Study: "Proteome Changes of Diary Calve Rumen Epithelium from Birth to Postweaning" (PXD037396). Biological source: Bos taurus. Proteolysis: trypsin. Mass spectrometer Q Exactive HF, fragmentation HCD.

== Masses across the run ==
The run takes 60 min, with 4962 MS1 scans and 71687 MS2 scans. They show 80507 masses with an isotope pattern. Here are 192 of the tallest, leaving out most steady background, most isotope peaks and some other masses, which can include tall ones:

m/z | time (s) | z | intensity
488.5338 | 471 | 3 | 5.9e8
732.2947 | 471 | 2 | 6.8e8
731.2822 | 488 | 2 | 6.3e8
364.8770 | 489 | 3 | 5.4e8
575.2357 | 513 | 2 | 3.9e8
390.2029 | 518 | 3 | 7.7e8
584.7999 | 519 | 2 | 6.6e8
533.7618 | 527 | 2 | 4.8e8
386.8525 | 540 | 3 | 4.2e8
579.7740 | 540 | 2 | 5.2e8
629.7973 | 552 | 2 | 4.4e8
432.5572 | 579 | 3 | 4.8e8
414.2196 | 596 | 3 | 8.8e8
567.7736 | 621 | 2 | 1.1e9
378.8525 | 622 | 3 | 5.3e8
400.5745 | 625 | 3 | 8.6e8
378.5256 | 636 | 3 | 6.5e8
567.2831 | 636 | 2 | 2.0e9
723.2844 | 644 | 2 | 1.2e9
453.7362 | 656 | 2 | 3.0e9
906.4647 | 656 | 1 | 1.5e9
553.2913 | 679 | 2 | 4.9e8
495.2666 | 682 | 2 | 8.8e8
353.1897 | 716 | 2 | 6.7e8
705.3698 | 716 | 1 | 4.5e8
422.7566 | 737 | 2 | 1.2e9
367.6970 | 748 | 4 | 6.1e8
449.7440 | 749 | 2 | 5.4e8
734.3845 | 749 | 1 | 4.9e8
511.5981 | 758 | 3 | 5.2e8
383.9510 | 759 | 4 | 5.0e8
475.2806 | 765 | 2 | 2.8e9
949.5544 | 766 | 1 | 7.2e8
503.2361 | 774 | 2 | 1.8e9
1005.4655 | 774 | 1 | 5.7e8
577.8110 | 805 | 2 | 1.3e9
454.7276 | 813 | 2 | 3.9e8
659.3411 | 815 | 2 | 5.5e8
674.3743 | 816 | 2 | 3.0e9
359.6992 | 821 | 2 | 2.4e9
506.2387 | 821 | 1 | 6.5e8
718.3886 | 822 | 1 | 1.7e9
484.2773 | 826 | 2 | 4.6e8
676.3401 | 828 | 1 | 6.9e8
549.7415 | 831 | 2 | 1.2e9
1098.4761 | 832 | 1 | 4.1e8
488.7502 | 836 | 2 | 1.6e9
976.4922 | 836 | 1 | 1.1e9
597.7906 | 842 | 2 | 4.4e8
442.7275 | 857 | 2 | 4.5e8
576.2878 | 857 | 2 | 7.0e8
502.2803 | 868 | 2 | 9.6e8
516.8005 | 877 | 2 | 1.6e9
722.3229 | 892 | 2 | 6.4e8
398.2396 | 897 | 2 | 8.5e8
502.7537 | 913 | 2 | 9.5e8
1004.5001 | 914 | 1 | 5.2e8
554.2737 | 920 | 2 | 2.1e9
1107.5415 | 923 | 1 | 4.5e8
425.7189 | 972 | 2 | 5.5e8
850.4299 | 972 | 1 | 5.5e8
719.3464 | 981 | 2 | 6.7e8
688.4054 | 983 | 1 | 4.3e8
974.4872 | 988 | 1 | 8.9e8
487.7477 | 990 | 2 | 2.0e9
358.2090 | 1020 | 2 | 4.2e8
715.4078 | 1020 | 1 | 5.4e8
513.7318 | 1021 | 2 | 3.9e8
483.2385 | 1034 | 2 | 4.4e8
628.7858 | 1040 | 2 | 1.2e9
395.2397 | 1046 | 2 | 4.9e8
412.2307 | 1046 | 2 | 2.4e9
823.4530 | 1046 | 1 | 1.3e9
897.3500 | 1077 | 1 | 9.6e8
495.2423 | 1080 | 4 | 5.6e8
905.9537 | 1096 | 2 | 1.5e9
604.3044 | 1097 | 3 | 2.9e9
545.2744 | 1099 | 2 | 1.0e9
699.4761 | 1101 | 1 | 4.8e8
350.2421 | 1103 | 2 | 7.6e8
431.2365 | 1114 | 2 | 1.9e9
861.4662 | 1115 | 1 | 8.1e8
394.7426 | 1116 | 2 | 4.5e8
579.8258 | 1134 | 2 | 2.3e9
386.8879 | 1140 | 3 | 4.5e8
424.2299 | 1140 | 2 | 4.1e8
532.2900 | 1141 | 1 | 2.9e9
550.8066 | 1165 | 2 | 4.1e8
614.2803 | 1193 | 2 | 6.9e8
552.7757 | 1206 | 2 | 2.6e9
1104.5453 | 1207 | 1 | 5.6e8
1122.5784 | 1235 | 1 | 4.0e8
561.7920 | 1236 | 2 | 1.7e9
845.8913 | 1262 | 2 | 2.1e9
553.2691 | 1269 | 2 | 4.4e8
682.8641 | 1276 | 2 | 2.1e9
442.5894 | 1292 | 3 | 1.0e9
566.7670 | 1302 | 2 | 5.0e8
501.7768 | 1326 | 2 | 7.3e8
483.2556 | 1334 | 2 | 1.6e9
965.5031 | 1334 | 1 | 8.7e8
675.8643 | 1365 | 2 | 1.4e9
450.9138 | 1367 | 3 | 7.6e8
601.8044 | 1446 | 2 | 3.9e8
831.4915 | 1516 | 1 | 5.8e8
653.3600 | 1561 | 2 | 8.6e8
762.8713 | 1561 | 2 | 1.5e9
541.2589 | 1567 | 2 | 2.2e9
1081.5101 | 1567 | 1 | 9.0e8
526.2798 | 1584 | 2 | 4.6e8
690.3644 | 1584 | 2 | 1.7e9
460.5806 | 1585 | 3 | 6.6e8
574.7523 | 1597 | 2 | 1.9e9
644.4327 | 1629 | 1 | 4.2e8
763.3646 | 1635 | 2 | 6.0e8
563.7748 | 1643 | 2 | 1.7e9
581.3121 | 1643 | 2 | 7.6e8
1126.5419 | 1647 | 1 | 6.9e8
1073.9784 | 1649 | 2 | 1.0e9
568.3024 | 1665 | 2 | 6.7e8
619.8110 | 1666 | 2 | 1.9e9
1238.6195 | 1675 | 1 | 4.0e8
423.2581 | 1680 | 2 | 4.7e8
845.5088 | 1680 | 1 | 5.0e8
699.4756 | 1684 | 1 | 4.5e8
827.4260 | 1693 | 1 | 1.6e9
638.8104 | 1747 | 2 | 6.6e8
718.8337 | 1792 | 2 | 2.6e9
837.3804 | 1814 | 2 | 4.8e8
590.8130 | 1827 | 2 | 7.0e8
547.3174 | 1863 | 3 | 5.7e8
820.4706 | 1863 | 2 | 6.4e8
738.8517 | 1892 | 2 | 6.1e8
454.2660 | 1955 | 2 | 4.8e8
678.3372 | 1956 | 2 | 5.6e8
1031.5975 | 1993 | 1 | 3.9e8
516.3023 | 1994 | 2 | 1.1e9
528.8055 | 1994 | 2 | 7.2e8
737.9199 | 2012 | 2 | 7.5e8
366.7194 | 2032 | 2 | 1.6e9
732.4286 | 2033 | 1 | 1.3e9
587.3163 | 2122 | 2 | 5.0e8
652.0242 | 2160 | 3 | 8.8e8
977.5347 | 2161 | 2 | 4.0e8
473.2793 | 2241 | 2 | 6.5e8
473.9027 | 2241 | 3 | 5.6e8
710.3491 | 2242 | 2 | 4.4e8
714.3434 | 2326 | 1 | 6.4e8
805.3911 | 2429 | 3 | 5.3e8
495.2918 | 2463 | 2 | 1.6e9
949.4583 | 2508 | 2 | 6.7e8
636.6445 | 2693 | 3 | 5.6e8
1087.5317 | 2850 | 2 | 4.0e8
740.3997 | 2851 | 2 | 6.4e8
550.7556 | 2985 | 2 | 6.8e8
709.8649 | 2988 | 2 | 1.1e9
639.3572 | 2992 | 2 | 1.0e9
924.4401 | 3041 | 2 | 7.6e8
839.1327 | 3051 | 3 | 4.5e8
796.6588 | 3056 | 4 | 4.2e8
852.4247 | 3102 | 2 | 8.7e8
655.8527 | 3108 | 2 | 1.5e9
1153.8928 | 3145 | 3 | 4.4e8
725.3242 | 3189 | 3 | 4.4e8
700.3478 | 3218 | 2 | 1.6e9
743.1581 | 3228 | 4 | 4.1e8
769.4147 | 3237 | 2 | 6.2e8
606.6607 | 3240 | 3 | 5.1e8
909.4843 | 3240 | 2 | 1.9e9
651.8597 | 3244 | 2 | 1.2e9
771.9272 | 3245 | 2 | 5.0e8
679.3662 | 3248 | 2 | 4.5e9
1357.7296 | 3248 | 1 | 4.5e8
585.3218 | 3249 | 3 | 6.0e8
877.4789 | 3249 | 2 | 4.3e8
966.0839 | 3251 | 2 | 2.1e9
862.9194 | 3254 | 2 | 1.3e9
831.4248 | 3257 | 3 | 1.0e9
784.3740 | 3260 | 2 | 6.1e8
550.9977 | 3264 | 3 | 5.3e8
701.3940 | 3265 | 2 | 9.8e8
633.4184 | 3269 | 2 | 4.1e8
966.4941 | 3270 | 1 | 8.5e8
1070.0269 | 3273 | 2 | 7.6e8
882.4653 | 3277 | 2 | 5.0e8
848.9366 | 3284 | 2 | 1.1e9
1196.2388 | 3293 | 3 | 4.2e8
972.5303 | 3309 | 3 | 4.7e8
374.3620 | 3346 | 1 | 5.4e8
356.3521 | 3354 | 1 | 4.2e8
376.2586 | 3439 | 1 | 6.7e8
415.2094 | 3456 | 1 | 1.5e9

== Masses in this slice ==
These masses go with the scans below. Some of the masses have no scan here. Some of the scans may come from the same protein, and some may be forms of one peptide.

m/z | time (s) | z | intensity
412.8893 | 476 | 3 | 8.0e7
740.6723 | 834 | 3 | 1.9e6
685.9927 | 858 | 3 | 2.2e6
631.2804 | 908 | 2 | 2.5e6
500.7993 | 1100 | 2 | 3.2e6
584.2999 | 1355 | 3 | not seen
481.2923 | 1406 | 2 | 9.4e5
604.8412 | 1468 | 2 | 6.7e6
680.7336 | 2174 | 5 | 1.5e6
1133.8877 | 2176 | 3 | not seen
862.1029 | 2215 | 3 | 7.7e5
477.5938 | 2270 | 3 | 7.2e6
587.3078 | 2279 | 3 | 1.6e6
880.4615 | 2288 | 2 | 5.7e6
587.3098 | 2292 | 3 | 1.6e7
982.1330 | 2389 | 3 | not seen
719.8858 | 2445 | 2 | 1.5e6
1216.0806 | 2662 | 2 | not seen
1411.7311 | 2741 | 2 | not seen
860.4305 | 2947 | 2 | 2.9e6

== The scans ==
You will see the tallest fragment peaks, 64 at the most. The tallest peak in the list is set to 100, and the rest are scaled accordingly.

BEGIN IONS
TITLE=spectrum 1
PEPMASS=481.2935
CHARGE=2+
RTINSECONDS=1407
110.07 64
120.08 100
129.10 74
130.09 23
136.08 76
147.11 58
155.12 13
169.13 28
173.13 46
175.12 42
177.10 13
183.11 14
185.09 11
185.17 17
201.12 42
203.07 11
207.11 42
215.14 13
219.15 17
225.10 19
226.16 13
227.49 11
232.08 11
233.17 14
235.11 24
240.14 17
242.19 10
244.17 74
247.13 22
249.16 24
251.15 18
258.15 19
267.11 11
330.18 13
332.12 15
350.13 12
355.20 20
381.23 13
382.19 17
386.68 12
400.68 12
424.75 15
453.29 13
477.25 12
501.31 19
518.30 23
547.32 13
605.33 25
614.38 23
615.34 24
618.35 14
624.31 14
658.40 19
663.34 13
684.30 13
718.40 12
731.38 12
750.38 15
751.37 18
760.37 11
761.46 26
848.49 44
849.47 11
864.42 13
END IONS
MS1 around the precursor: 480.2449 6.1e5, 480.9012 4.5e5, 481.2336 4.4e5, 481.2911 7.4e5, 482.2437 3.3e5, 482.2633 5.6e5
Interpreted peaks: immonium F at 120.08, y1-H2O at 129.10, y1-NH3 at 130.09, y1 at 147.11, a2 at 173.13, b2-H2O at 183.11, b2 at 201.12, y2-H2O at 226.16, y2 at 244.17, y4++ at 251.15, b3-H2O at 330.18, y3-H2O at 355.20, y6++ at 381.23, y7++ at 424.75, y4 at 501.31, FLKE internal at 518.30, y5 at 614.38, b6 at 718.40, y6 at 761.46, y7 at 848.49
Sequence: LSFLKEPK
Match confidence: secure
Competing matches: none in contention

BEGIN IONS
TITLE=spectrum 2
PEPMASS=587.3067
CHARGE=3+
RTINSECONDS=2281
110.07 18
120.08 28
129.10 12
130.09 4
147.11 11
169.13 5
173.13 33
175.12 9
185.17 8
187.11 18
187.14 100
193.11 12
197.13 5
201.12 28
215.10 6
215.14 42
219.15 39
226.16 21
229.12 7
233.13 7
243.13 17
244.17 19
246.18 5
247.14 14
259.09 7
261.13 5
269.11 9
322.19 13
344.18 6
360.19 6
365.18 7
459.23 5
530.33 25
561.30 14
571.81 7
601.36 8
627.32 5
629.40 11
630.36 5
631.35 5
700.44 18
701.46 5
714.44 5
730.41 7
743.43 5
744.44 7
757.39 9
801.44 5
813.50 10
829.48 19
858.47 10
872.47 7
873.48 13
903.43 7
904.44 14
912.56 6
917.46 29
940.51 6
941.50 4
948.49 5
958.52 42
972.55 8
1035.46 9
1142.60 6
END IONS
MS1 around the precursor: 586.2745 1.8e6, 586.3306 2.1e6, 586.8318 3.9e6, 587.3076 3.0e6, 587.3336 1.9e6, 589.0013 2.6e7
Interpreted peaks: immonium F at 120.08, y1-H2O at 129.10, y1-NH3 at 130.09, y1 at 147.11, a2 at 219.15, b2 at 247.14, y2-NH3 at 261.13, y3 at 365.18, y8++ at 459.23, y5 at 561.30, y10++ at 571.81, y11-H2O++ at 627.32, y13++ at 757.39, y8 at 917.46, b8 at 940.51, y10 at 1142.60
Sequence: FVIEEPKPC[+57.0215]VPVSMK
Match confidence: secure
Competing matches: none in contention

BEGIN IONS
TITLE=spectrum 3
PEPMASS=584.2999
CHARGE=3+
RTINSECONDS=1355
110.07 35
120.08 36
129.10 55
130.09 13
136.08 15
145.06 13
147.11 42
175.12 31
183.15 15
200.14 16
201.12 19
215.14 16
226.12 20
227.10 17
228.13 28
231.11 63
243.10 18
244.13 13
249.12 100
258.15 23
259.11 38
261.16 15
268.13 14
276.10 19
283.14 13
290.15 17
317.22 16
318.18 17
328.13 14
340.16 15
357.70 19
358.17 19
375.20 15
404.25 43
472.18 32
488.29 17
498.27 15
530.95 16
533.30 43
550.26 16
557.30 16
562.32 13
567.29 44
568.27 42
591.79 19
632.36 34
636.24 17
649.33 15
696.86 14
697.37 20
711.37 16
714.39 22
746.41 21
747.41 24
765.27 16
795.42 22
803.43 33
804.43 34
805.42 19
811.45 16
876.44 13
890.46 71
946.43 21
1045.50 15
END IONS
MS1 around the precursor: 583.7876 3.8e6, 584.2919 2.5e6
Interpreted peaks: immonium H at 110.07, y1-H2O at 129.10, y1-NH3 at 130.09, immonium Y at 136.08, b2 at 145.06, y1 at 147.11, b3 at 258.15, y10++ at 591.79, y12++ at 696.86, y8 at 946.43, y9 at 1045.50
Sequence: SGLTPLHVAAHYDNQK
Match confidence: probable
Competing matches: none in contention
Likely also present: EFSGNVESGLK, charge 2, m/z 583.79; its peaks: y3 at 317.22, y4 at 404.25, y5 at 533.30, y6 at 632.36, y7 at 746.41, y8 at 803.43, y9 at 890.46

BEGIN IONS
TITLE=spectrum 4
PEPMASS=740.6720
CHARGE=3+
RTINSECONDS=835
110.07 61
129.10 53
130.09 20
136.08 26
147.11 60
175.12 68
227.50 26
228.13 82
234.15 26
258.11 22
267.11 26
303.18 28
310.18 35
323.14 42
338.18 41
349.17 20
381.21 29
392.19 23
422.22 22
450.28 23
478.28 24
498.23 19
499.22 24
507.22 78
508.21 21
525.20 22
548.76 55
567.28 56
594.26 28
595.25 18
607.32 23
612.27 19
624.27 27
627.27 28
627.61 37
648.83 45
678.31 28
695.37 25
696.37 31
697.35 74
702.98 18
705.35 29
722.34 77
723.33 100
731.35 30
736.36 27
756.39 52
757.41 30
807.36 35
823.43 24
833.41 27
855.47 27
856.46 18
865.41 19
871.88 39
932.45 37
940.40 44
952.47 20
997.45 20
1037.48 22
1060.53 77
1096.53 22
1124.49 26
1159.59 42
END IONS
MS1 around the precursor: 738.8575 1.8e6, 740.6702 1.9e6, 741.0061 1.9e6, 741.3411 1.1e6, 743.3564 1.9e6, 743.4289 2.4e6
Interpreted peaks: immonium H at 110.07, y1-H2O at 129.10, y1-NH3 at 130.09, immonium Y at 136.08, y1 at 147.11, b2 at 228.13, GEA internal at 258.11, y2 at 310.18, y3 at 381.21, a4 at 450.28, b4 at 478.28, HEEE internal at 525.20, y10++ at 548.76, y5 at 567.28, b5 at 607.32, y17+++ at 627.27, y17+++ isotope at 627.61, y13++ at 678.31, y6 at 695.37, y19+++ at 702.98, b6 at 736.36, y15++ at 807.36, y7 at 823.43, b7 at 865.41, y16++ at 871.88, y17++ at 940.40, y8 at 952.47, y10 at 1096.53, b10 at 1124.49
Sequence: LNLHEEEGSN[+0.9840]GSEQKGEAYK
Match confidence: secure
Competing matches: none in contention

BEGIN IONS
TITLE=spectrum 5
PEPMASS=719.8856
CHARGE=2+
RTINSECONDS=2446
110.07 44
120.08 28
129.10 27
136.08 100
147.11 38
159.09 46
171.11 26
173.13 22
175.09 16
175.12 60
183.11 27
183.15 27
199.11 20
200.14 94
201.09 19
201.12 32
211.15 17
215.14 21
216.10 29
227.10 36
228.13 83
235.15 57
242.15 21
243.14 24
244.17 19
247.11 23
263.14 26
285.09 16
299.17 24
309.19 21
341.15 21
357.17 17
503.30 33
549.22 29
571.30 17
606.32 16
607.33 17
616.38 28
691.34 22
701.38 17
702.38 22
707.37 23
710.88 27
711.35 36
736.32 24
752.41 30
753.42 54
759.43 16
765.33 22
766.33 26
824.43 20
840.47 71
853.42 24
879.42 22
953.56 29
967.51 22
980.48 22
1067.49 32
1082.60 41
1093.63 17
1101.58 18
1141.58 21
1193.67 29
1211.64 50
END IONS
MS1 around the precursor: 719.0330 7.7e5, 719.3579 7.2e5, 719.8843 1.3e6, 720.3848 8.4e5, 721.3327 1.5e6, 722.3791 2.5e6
Interpreted peaks: immonium H at 110.07, y1 at 175.12, a2 at 200.14, TGG internal at 216.10, b2 at 228.13, b3 at 357.17, y5 at 503.30, y11++ at 606.32, y6 at 616.38, p-H2O++ at 710.88, y7 at 753.42, y8 at 840.47, y9 at 953.56, y10 at 1082.60, y11 at 1211.64
Sequence: NLEELSHLTGGLR
Match confidence: secure
Competing matches: none in contention

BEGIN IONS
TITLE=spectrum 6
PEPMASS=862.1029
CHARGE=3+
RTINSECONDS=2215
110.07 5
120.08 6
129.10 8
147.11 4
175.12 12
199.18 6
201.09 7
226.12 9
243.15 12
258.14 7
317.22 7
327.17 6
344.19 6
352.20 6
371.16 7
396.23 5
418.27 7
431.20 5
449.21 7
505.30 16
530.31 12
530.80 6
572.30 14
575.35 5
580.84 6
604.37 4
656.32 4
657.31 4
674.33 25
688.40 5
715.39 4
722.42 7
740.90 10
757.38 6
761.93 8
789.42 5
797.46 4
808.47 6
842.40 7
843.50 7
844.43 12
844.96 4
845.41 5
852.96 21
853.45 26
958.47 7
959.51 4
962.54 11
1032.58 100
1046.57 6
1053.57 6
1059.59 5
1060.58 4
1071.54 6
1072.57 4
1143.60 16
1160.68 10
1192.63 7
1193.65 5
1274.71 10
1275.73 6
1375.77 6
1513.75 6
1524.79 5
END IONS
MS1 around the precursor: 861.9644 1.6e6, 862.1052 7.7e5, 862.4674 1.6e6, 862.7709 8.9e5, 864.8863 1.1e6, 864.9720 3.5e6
Interpreted peaks: immonium H at 110.07, y1 at 175.12, b3 at 352.20, y10++ at 572.30, y14++ at 757.38, y6 at 789.42, b8 at 958.47, b9 at 1071.54, y10 at 1143.60, y14 at 1513.75
Sequence: ITHLNYSELPTGDPSGIEKDELR
Match confidence: probable
Competing matches: none in contention
Likely also present: EAFTNKPNVFTVVTR, charge 2, m/z 861.96; its peaks: b2 at 201.09, y5 at 575.35, y6 at 722.42, y9 at 1032.58, y10 at 1160.68, y12 at 1375.77

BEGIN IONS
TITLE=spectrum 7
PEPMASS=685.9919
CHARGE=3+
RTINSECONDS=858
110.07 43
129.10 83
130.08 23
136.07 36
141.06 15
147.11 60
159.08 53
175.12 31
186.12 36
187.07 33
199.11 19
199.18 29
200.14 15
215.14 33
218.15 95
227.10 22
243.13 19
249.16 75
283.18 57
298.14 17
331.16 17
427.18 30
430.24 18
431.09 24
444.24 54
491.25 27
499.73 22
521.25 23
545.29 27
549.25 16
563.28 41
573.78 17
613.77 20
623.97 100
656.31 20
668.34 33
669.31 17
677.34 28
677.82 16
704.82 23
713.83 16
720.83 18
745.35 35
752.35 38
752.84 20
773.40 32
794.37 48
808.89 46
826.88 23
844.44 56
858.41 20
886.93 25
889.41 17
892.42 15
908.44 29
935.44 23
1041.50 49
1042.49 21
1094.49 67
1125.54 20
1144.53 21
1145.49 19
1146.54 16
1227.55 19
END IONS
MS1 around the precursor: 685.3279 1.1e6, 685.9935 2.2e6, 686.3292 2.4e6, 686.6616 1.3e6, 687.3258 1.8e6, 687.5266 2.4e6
Interpreted peaks: immonium H at 110.07, y1-H2O at 129.10, y1-NH3 at 130.08, y1 at 147.11, a2 at 159.08, b2 at 187.07, y2-H2O at 200.14, y2 at 218.15, PGK internal at 283.18, PEA internal at 298.14, PGKF internal at 430.24, y4 at 444.24, y9++ at 491.25, y5 at 545.29, y11++ at 563.28, y18+++ at 623.97, y13++ at 656.31, y14++ at 720.83, b7 at 745.35, y7 at 773.40, y15++ at 794.37, y8 at 844.44, y16++ at 858.41, y17++ at 886.93, y18++ at 935.44, y11 at 1125.54
Sequence: GEPGKFEAN[+0.9840]GSHAEVTPEAK
Match confidence: secure
Competing matches: none in contention

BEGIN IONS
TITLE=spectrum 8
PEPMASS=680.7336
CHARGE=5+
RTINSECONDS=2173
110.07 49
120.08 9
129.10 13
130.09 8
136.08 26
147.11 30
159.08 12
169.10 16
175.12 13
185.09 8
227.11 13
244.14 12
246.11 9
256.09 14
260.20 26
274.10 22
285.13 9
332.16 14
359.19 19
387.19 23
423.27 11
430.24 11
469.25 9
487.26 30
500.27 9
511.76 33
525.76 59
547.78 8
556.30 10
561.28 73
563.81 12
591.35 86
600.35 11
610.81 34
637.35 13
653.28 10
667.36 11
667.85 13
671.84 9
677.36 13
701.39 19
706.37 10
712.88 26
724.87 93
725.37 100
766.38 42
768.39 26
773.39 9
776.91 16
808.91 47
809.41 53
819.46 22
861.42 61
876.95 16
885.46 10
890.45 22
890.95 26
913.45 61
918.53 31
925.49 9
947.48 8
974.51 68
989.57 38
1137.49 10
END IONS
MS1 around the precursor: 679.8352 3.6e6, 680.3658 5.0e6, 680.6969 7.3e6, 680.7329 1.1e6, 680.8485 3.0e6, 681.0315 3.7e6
Interpreted peaks: immonium H at 110.07, b2 at 159.08, y1 at 175.12, b3 at 246.11, y9-NH3++ at 547.78, y9++ at 556.30, y11++ at 677.36, y12++ at 712.88, y13-NH3++ at 768.39, y13++ at 776.91, y15++ at 876.95, y16++ at 925.49
Sequence: TGSPAPSADHVQEASDPSLQALESHQDDILKR
Match confidence: probable
Competing matches: none in contention
Likely also present: SRPQPAEFHAVLDPAYIK, charge 3, m/z 680.36; its peaks: y1 at 147.11, b2 at 244.14, y2 at 260.20, b4 at 469.25, y5 at 591.35, y6 at 706.37, b7 at 766.38, y7 at 819.46, b8 at 913.45, y8 at 918.53, y9 at 989.57

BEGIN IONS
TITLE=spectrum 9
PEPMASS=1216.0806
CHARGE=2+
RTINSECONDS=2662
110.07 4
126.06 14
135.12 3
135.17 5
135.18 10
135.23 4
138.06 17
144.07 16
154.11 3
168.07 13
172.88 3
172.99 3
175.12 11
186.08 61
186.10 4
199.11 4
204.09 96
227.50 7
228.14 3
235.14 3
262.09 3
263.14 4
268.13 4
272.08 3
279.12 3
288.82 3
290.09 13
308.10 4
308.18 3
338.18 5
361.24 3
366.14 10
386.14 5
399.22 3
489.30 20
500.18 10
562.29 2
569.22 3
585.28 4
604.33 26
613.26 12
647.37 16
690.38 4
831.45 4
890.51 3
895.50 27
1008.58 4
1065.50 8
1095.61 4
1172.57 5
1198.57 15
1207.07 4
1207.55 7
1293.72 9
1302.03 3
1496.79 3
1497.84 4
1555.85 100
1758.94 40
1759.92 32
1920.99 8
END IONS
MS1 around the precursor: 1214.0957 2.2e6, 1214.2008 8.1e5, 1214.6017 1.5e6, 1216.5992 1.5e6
Interpreted peaks: nothing assigned
Sequence: no confident match

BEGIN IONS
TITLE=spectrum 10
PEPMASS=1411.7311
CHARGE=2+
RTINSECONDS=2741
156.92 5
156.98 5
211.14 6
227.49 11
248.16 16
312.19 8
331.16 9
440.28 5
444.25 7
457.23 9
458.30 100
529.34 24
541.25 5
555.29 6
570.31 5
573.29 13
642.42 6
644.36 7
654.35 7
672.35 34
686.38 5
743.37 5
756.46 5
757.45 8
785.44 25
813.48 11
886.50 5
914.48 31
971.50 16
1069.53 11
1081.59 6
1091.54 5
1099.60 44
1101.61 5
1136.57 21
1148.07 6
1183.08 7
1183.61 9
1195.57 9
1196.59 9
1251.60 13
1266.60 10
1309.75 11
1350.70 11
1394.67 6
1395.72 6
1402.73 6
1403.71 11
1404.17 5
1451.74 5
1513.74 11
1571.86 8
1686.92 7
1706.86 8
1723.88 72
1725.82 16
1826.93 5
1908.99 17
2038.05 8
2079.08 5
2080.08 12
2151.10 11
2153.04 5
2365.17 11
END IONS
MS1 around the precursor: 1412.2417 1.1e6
Interpreted peaks: PI internal at 211.14, y2 at 248.16, PLT internal at 312.19, b3 at 331.16, y4-H2O at 440.28, b4 at 444.25, DIEV internal at 457.23, y4 at 458.30, y5 at 529.34, b5-H2O at 555.29, b5 at 573.29, y6 at 642.42, a6 at 644.36, b6-H2O at 654.35, b6 at 672.35, y7 at 756.46, b7 at 785.44, y8 at 813.48, b8 at 914.48, b9 at 971.50, b10-H2O at 1081.59, b10 at 1099.60, y10 at 1136.57, b21++ at 1183.08, y11 at 1251.60, b12 at 1309.75, p-H2O++ at 1402.73, y13 at 1513.74, b14 at 1571.86, b15 at 1686.92, y15-NH3 at 1706.86, y15 at 1723.88, y17 at 1908.99, y18 at 2038.05, y19 at 2151.10, b21 at 2365.17
Sequence: SKDIEVLEGKPIYVDC[+57.0215]YGNLAPLTK
Match confidence: secure
Competing matches: none in contention

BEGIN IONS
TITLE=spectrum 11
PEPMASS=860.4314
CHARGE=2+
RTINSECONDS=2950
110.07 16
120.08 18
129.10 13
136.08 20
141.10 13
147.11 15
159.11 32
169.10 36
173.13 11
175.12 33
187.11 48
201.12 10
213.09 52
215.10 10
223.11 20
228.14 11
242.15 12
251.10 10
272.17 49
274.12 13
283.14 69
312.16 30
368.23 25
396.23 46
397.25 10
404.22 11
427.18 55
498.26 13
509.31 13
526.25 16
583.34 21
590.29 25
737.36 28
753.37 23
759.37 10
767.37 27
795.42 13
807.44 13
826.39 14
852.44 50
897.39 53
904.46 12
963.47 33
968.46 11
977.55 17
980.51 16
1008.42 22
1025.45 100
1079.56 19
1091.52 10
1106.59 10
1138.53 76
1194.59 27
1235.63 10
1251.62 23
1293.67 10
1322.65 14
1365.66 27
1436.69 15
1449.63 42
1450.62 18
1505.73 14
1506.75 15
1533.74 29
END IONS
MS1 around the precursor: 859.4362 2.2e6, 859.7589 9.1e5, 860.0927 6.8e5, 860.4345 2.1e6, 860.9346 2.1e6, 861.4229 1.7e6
Interpreted peaks: immonium F at 120.08, a2 at 159.11, b2-H2O at 169.10, y1 at 175.12, b2 at 187.11, PAN internal at 283.14, PANL internal at 396.23, y3 at 404.22, PANLL internal at 509.31, y5 at 590.29, y6 at 737.36, y13++ at 767.37, y7 at 897.39, y8-NH3 at 1008.42, y8 at 1025.45, y9 at 1138.53, y10 at 1251.62, y11 at 1365.66, y12 at 1436.69, y13 at 1533.74
Sequence: SVPANLLQC[+57.0215]FGEQTR
Match confidence: secure
Competing matches: none in contention

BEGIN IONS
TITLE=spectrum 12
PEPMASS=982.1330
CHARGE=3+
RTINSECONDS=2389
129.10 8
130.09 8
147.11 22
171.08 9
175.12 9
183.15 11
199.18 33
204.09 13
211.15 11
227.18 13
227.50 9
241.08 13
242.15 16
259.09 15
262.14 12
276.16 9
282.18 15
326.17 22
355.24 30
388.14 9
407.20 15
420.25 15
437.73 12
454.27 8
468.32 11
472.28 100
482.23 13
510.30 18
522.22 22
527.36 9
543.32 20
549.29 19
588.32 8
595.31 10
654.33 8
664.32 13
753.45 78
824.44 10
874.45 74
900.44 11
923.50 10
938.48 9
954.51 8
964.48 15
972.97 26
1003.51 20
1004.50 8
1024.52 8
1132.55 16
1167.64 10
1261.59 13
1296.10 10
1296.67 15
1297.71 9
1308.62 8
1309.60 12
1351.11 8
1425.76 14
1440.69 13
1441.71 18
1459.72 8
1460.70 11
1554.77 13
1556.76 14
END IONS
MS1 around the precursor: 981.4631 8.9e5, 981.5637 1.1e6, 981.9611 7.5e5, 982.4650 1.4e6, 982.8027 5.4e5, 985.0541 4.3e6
Interpreted peaks: y1-H2O at 129.10, y1-NH3 at 130.09, y1 at 147.11, a2 at 199.18, b2 at 227.18, PLD internal at 326.17, b3 at 355.24, EEE internal at 388.14, y4 at 420.25, y8++ at 437.73, b4 at 468.32, y5 at 549.29, y6 at 664.32, y8 at 874.45, y9 at 1003.51, y10 at 1132.55, b10 at 1167.64, y11 at 1261.59, b11 at 1296.67, y23-NH3++ at 1351.11, b12 at 1425.76, b13 at 1554.77
Sequence: LLQIIDREGEEEEEEEEPLDESSVK
Match confidence: secure
Competing matches: none in contention

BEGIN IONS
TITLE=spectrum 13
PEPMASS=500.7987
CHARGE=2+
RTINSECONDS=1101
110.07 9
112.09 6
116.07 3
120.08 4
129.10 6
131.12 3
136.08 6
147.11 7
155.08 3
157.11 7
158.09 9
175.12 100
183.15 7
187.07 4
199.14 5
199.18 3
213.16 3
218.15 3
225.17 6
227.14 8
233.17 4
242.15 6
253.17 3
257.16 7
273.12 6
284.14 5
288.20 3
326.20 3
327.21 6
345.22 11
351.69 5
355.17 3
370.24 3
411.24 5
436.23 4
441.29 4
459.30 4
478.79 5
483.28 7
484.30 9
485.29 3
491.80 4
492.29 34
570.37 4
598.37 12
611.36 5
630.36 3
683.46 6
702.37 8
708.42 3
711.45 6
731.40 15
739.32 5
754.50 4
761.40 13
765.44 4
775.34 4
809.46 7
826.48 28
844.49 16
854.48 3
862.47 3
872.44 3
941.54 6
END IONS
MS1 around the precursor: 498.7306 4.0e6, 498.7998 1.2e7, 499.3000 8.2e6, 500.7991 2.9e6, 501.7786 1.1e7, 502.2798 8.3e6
Interpreted peaks: immonium R-NH3 at 112.09, y1-H2O at 157.11, y1-NH3 at 158.09, y1 at 175.12, b2-NH3 at 253.17, y2-NH3 at 273.12, b5 at 485.29, p-H2O++ at 491.80, p-NH3++ at 492.29, a6 at 570.37, b6 at 598.37, y6 at 630.36, a7 at 683.46, b7 at 711.45, y7 at 731.40, b8-NH3 at 809.46, b8 at 826.48, y8 at 844.49
Sequence: RITGGLLDR
Match confidence: secure
Competing matches: none in contention
Likely also present: QEYDEAGPSIVHR, charge 3, m/z 500.91; its peaks: y3 at 411.24, y5 at 611.36, y6 at 708.42, y7 at 765.44

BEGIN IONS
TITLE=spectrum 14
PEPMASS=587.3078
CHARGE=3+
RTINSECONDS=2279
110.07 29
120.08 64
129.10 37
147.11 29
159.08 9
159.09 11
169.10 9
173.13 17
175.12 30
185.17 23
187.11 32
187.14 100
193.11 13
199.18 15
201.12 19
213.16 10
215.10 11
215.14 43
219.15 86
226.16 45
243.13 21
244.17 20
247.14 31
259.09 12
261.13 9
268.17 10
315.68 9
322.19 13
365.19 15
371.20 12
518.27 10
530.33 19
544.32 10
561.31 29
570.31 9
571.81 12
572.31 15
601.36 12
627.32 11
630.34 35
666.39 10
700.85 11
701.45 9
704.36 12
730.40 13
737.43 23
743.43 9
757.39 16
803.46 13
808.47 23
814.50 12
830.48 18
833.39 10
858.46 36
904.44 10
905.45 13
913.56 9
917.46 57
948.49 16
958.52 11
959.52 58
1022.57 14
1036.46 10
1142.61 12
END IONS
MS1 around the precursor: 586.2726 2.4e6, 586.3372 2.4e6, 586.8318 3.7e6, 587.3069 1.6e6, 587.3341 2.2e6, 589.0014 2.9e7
Same precursor as scan 2 and at about the same time. Shared peaks include scan 2's b2, y1, y3, y5, y8, y10, y10++ and y13++.
Interpreted peaks: immonium F at 120.08, y1-H2O at 129.10, y1 at 147.11, a2 at 219.15, b2 at 247.14, y2-NH3 at 261.13, y3 at 365.19, y5 at 561.31, y10++ at 571.81, y10++ isotope at 572.31, y11-H2O++ at 627.32, y12++ at 700.85, y13++ at 757.39, y8 at 917.46, y10 at 1142.61
Sequence: FVIEEPKPC[+57.0215]VPVSMK
Match confidence: secure
Competing matches: none in contention

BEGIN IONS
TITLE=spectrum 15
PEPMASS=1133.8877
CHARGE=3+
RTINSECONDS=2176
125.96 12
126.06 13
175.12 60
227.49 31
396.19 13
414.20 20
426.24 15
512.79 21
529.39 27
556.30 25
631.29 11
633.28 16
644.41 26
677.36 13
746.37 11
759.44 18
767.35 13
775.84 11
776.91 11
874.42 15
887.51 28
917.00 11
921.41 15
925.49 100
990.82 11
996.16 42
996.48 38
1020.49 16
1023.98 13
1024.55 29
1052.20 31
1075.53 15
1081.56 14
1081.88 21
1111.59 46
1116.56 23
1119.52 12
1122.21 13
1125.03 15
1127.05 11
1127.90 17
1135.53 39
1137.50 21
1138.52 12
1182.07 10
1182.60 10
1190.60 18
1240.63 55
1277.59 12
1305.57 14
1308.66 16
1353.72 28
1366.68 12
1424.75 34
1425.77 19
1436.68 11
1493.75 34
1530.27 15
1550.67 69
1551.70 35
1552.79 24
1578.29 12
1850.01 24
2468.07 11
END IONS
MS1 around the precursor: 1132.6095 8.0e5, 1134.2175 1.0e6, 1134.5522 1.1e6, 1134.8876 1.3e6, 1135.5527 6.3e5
Same neutral mass as scan 8, in a different charge state and at about the same time. Shared peaks include scan 8's y1, y9++, y11++, y13++ and y16++.
Interpreted peaks: y1 at 175.12, b5-H2O at 396.19, b5 at 414.20, PSLQ internal at 426.24, y8++ at 512.79, y4 at 529.39, y9++ at 556.30, y5 at 644.41, y11++ at 677.36, y6 at 759.44, b16++ at 775.84, y13++ at 776.91, y7 at 887.51, y16-NH3++ at 917.00, b10 at 921.41, y16++ at 925.49, b11 at 1020.49, b21++ at 1023.98, y8 at 1024.55, y9 at 1111.59, p-H2O+++ at 1127.90, y21-NH3++ at 1182.07, y21++ at 1190.60, y10 at 1240.63, b13 at 1277.59, y23++ at 1308.66, y11 at 1353.72, y12 at 1424.75, y26-NH3++ at 1436.68, y27++ at 1493.75, b16 at 1550.67, y13 at 1552.79
Sequence: TGSPAPSADHVQEASDPSLQALESHQDDILKR
Match confidence: secure
Competing matches: none in contention

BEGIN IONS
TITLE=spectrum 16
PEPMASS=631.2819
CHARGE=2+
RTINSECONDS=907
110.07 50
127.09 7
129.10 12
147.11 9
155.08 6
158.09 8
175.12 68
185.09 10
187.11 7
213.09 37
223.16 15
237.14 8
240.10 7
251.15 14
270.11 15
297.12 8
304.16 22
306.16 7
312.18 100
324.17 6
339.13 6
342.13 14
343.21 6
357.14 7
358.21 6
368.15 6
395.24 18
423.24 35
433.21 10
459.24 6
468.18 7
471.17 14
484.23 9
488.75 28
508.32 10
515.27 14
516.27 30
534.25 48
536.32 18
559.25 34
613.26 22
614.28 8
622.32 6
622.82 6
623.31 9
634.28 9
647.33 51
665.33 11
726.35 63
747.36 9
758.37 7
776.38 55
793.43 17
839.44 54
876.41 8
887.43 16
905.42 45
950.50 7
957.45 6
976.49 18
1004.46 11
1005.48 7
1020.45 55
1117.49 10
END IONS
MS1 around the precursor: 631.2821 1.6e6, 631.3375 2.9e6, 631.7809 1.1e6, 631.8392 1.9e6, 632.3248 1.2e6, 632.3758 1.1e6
Interpreted peaks: y1-NH3 at 158.09, y1 at 175.12, GPD internal at 270.11, y2 at 304.16, b4-H2O at 339.13, PDE internal at 342.13, b4 at 357.14, y3 at 433.21, b5-H2O at 468.18, PDEE internal at 471.17, y4 at 534.25, y9++ at 559.25, y5 at 647.33, y6-H2O at 758.37, y6 at 776.38, y7 at 905.42, y8 at 1020.45, y9 at 1117.49
Sequence: SGPDEEITEER
Match confidence: secure
Competing matches: none in contention

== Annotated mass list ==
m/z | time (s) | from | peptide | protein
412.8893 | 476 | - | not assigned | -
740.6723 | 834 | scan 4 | LNLHEEEGSN[+0.9840]GSEQKGEAYK | ANK3
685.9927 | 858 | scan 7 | GEPGKFEAN[+0.9840]GSHAEVTPEAK | ANK3
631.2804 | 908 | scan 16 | SGPDEEITEER | ANK3
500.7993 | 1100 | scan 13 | RITGGLLDR | ANK3
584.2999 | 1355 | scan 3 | SGLTPLHVAAHYDNQK | ANK3
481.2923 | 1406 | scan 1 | LSFLKEPK | ANK3
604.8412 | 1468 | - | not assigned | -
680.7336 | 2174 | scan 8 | TGSPAPSADHVQEASDPSLQALESHQDDILKR | AIMP2
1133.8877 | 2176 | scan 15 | TGSPAPSADHVQEASDPSLQALESHQDDILKR | AIMP2
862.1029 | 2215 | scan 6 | ITHLNYSELPTGDPSGIEKDELR | LRATD1
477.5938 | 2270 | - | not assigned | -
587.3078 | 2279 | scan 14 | FVIEEPKPC[+57.0215]VPVSMK | ANK3
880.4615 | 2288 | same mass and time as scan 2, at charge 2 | FVIEEPKPC[+57.0215]VPVSMK | ANK3
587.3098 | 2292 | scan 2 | FVIEEPKPC[+57.0215]VPVSMK | ANK3
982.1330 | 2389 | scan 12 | LLQIIDREGEEEEEEEEPLDESSVK | CTNNBL1
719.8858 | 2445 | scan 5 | NLEELSHLTGGLR | CLCA2
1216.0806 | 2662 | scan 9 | not assigned | -
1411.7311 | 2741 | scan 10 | SKDIEVLEGKPIYVDC[+57.0215]YGNLAPLTK | ANK3
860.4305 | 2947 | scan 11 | SVPANLLQC[+57.0215]FGEQTR | AIMP2

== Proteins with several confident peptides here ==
- Scans 1, 2, 3, 4, 7, 10, 13, 14 and 16: 8 peptides of Ankyrin 3 (ANK3, A0AAA9TB66). These scans cover residues 597-612, 1354-1378, 1412-1419, 1729-1739, 1800-1808, 1826-1845, 1896-1910 and 1924-1943 of its 1959 residues.
- Scans 8, 11 and 15: 2 peptides of Aminoacyl tRNA synthase complex-interacting multifunctional protein 2 (AIMP2, Q0II26). These scans cover residues 34-65 and 160-174 of its 320 residues.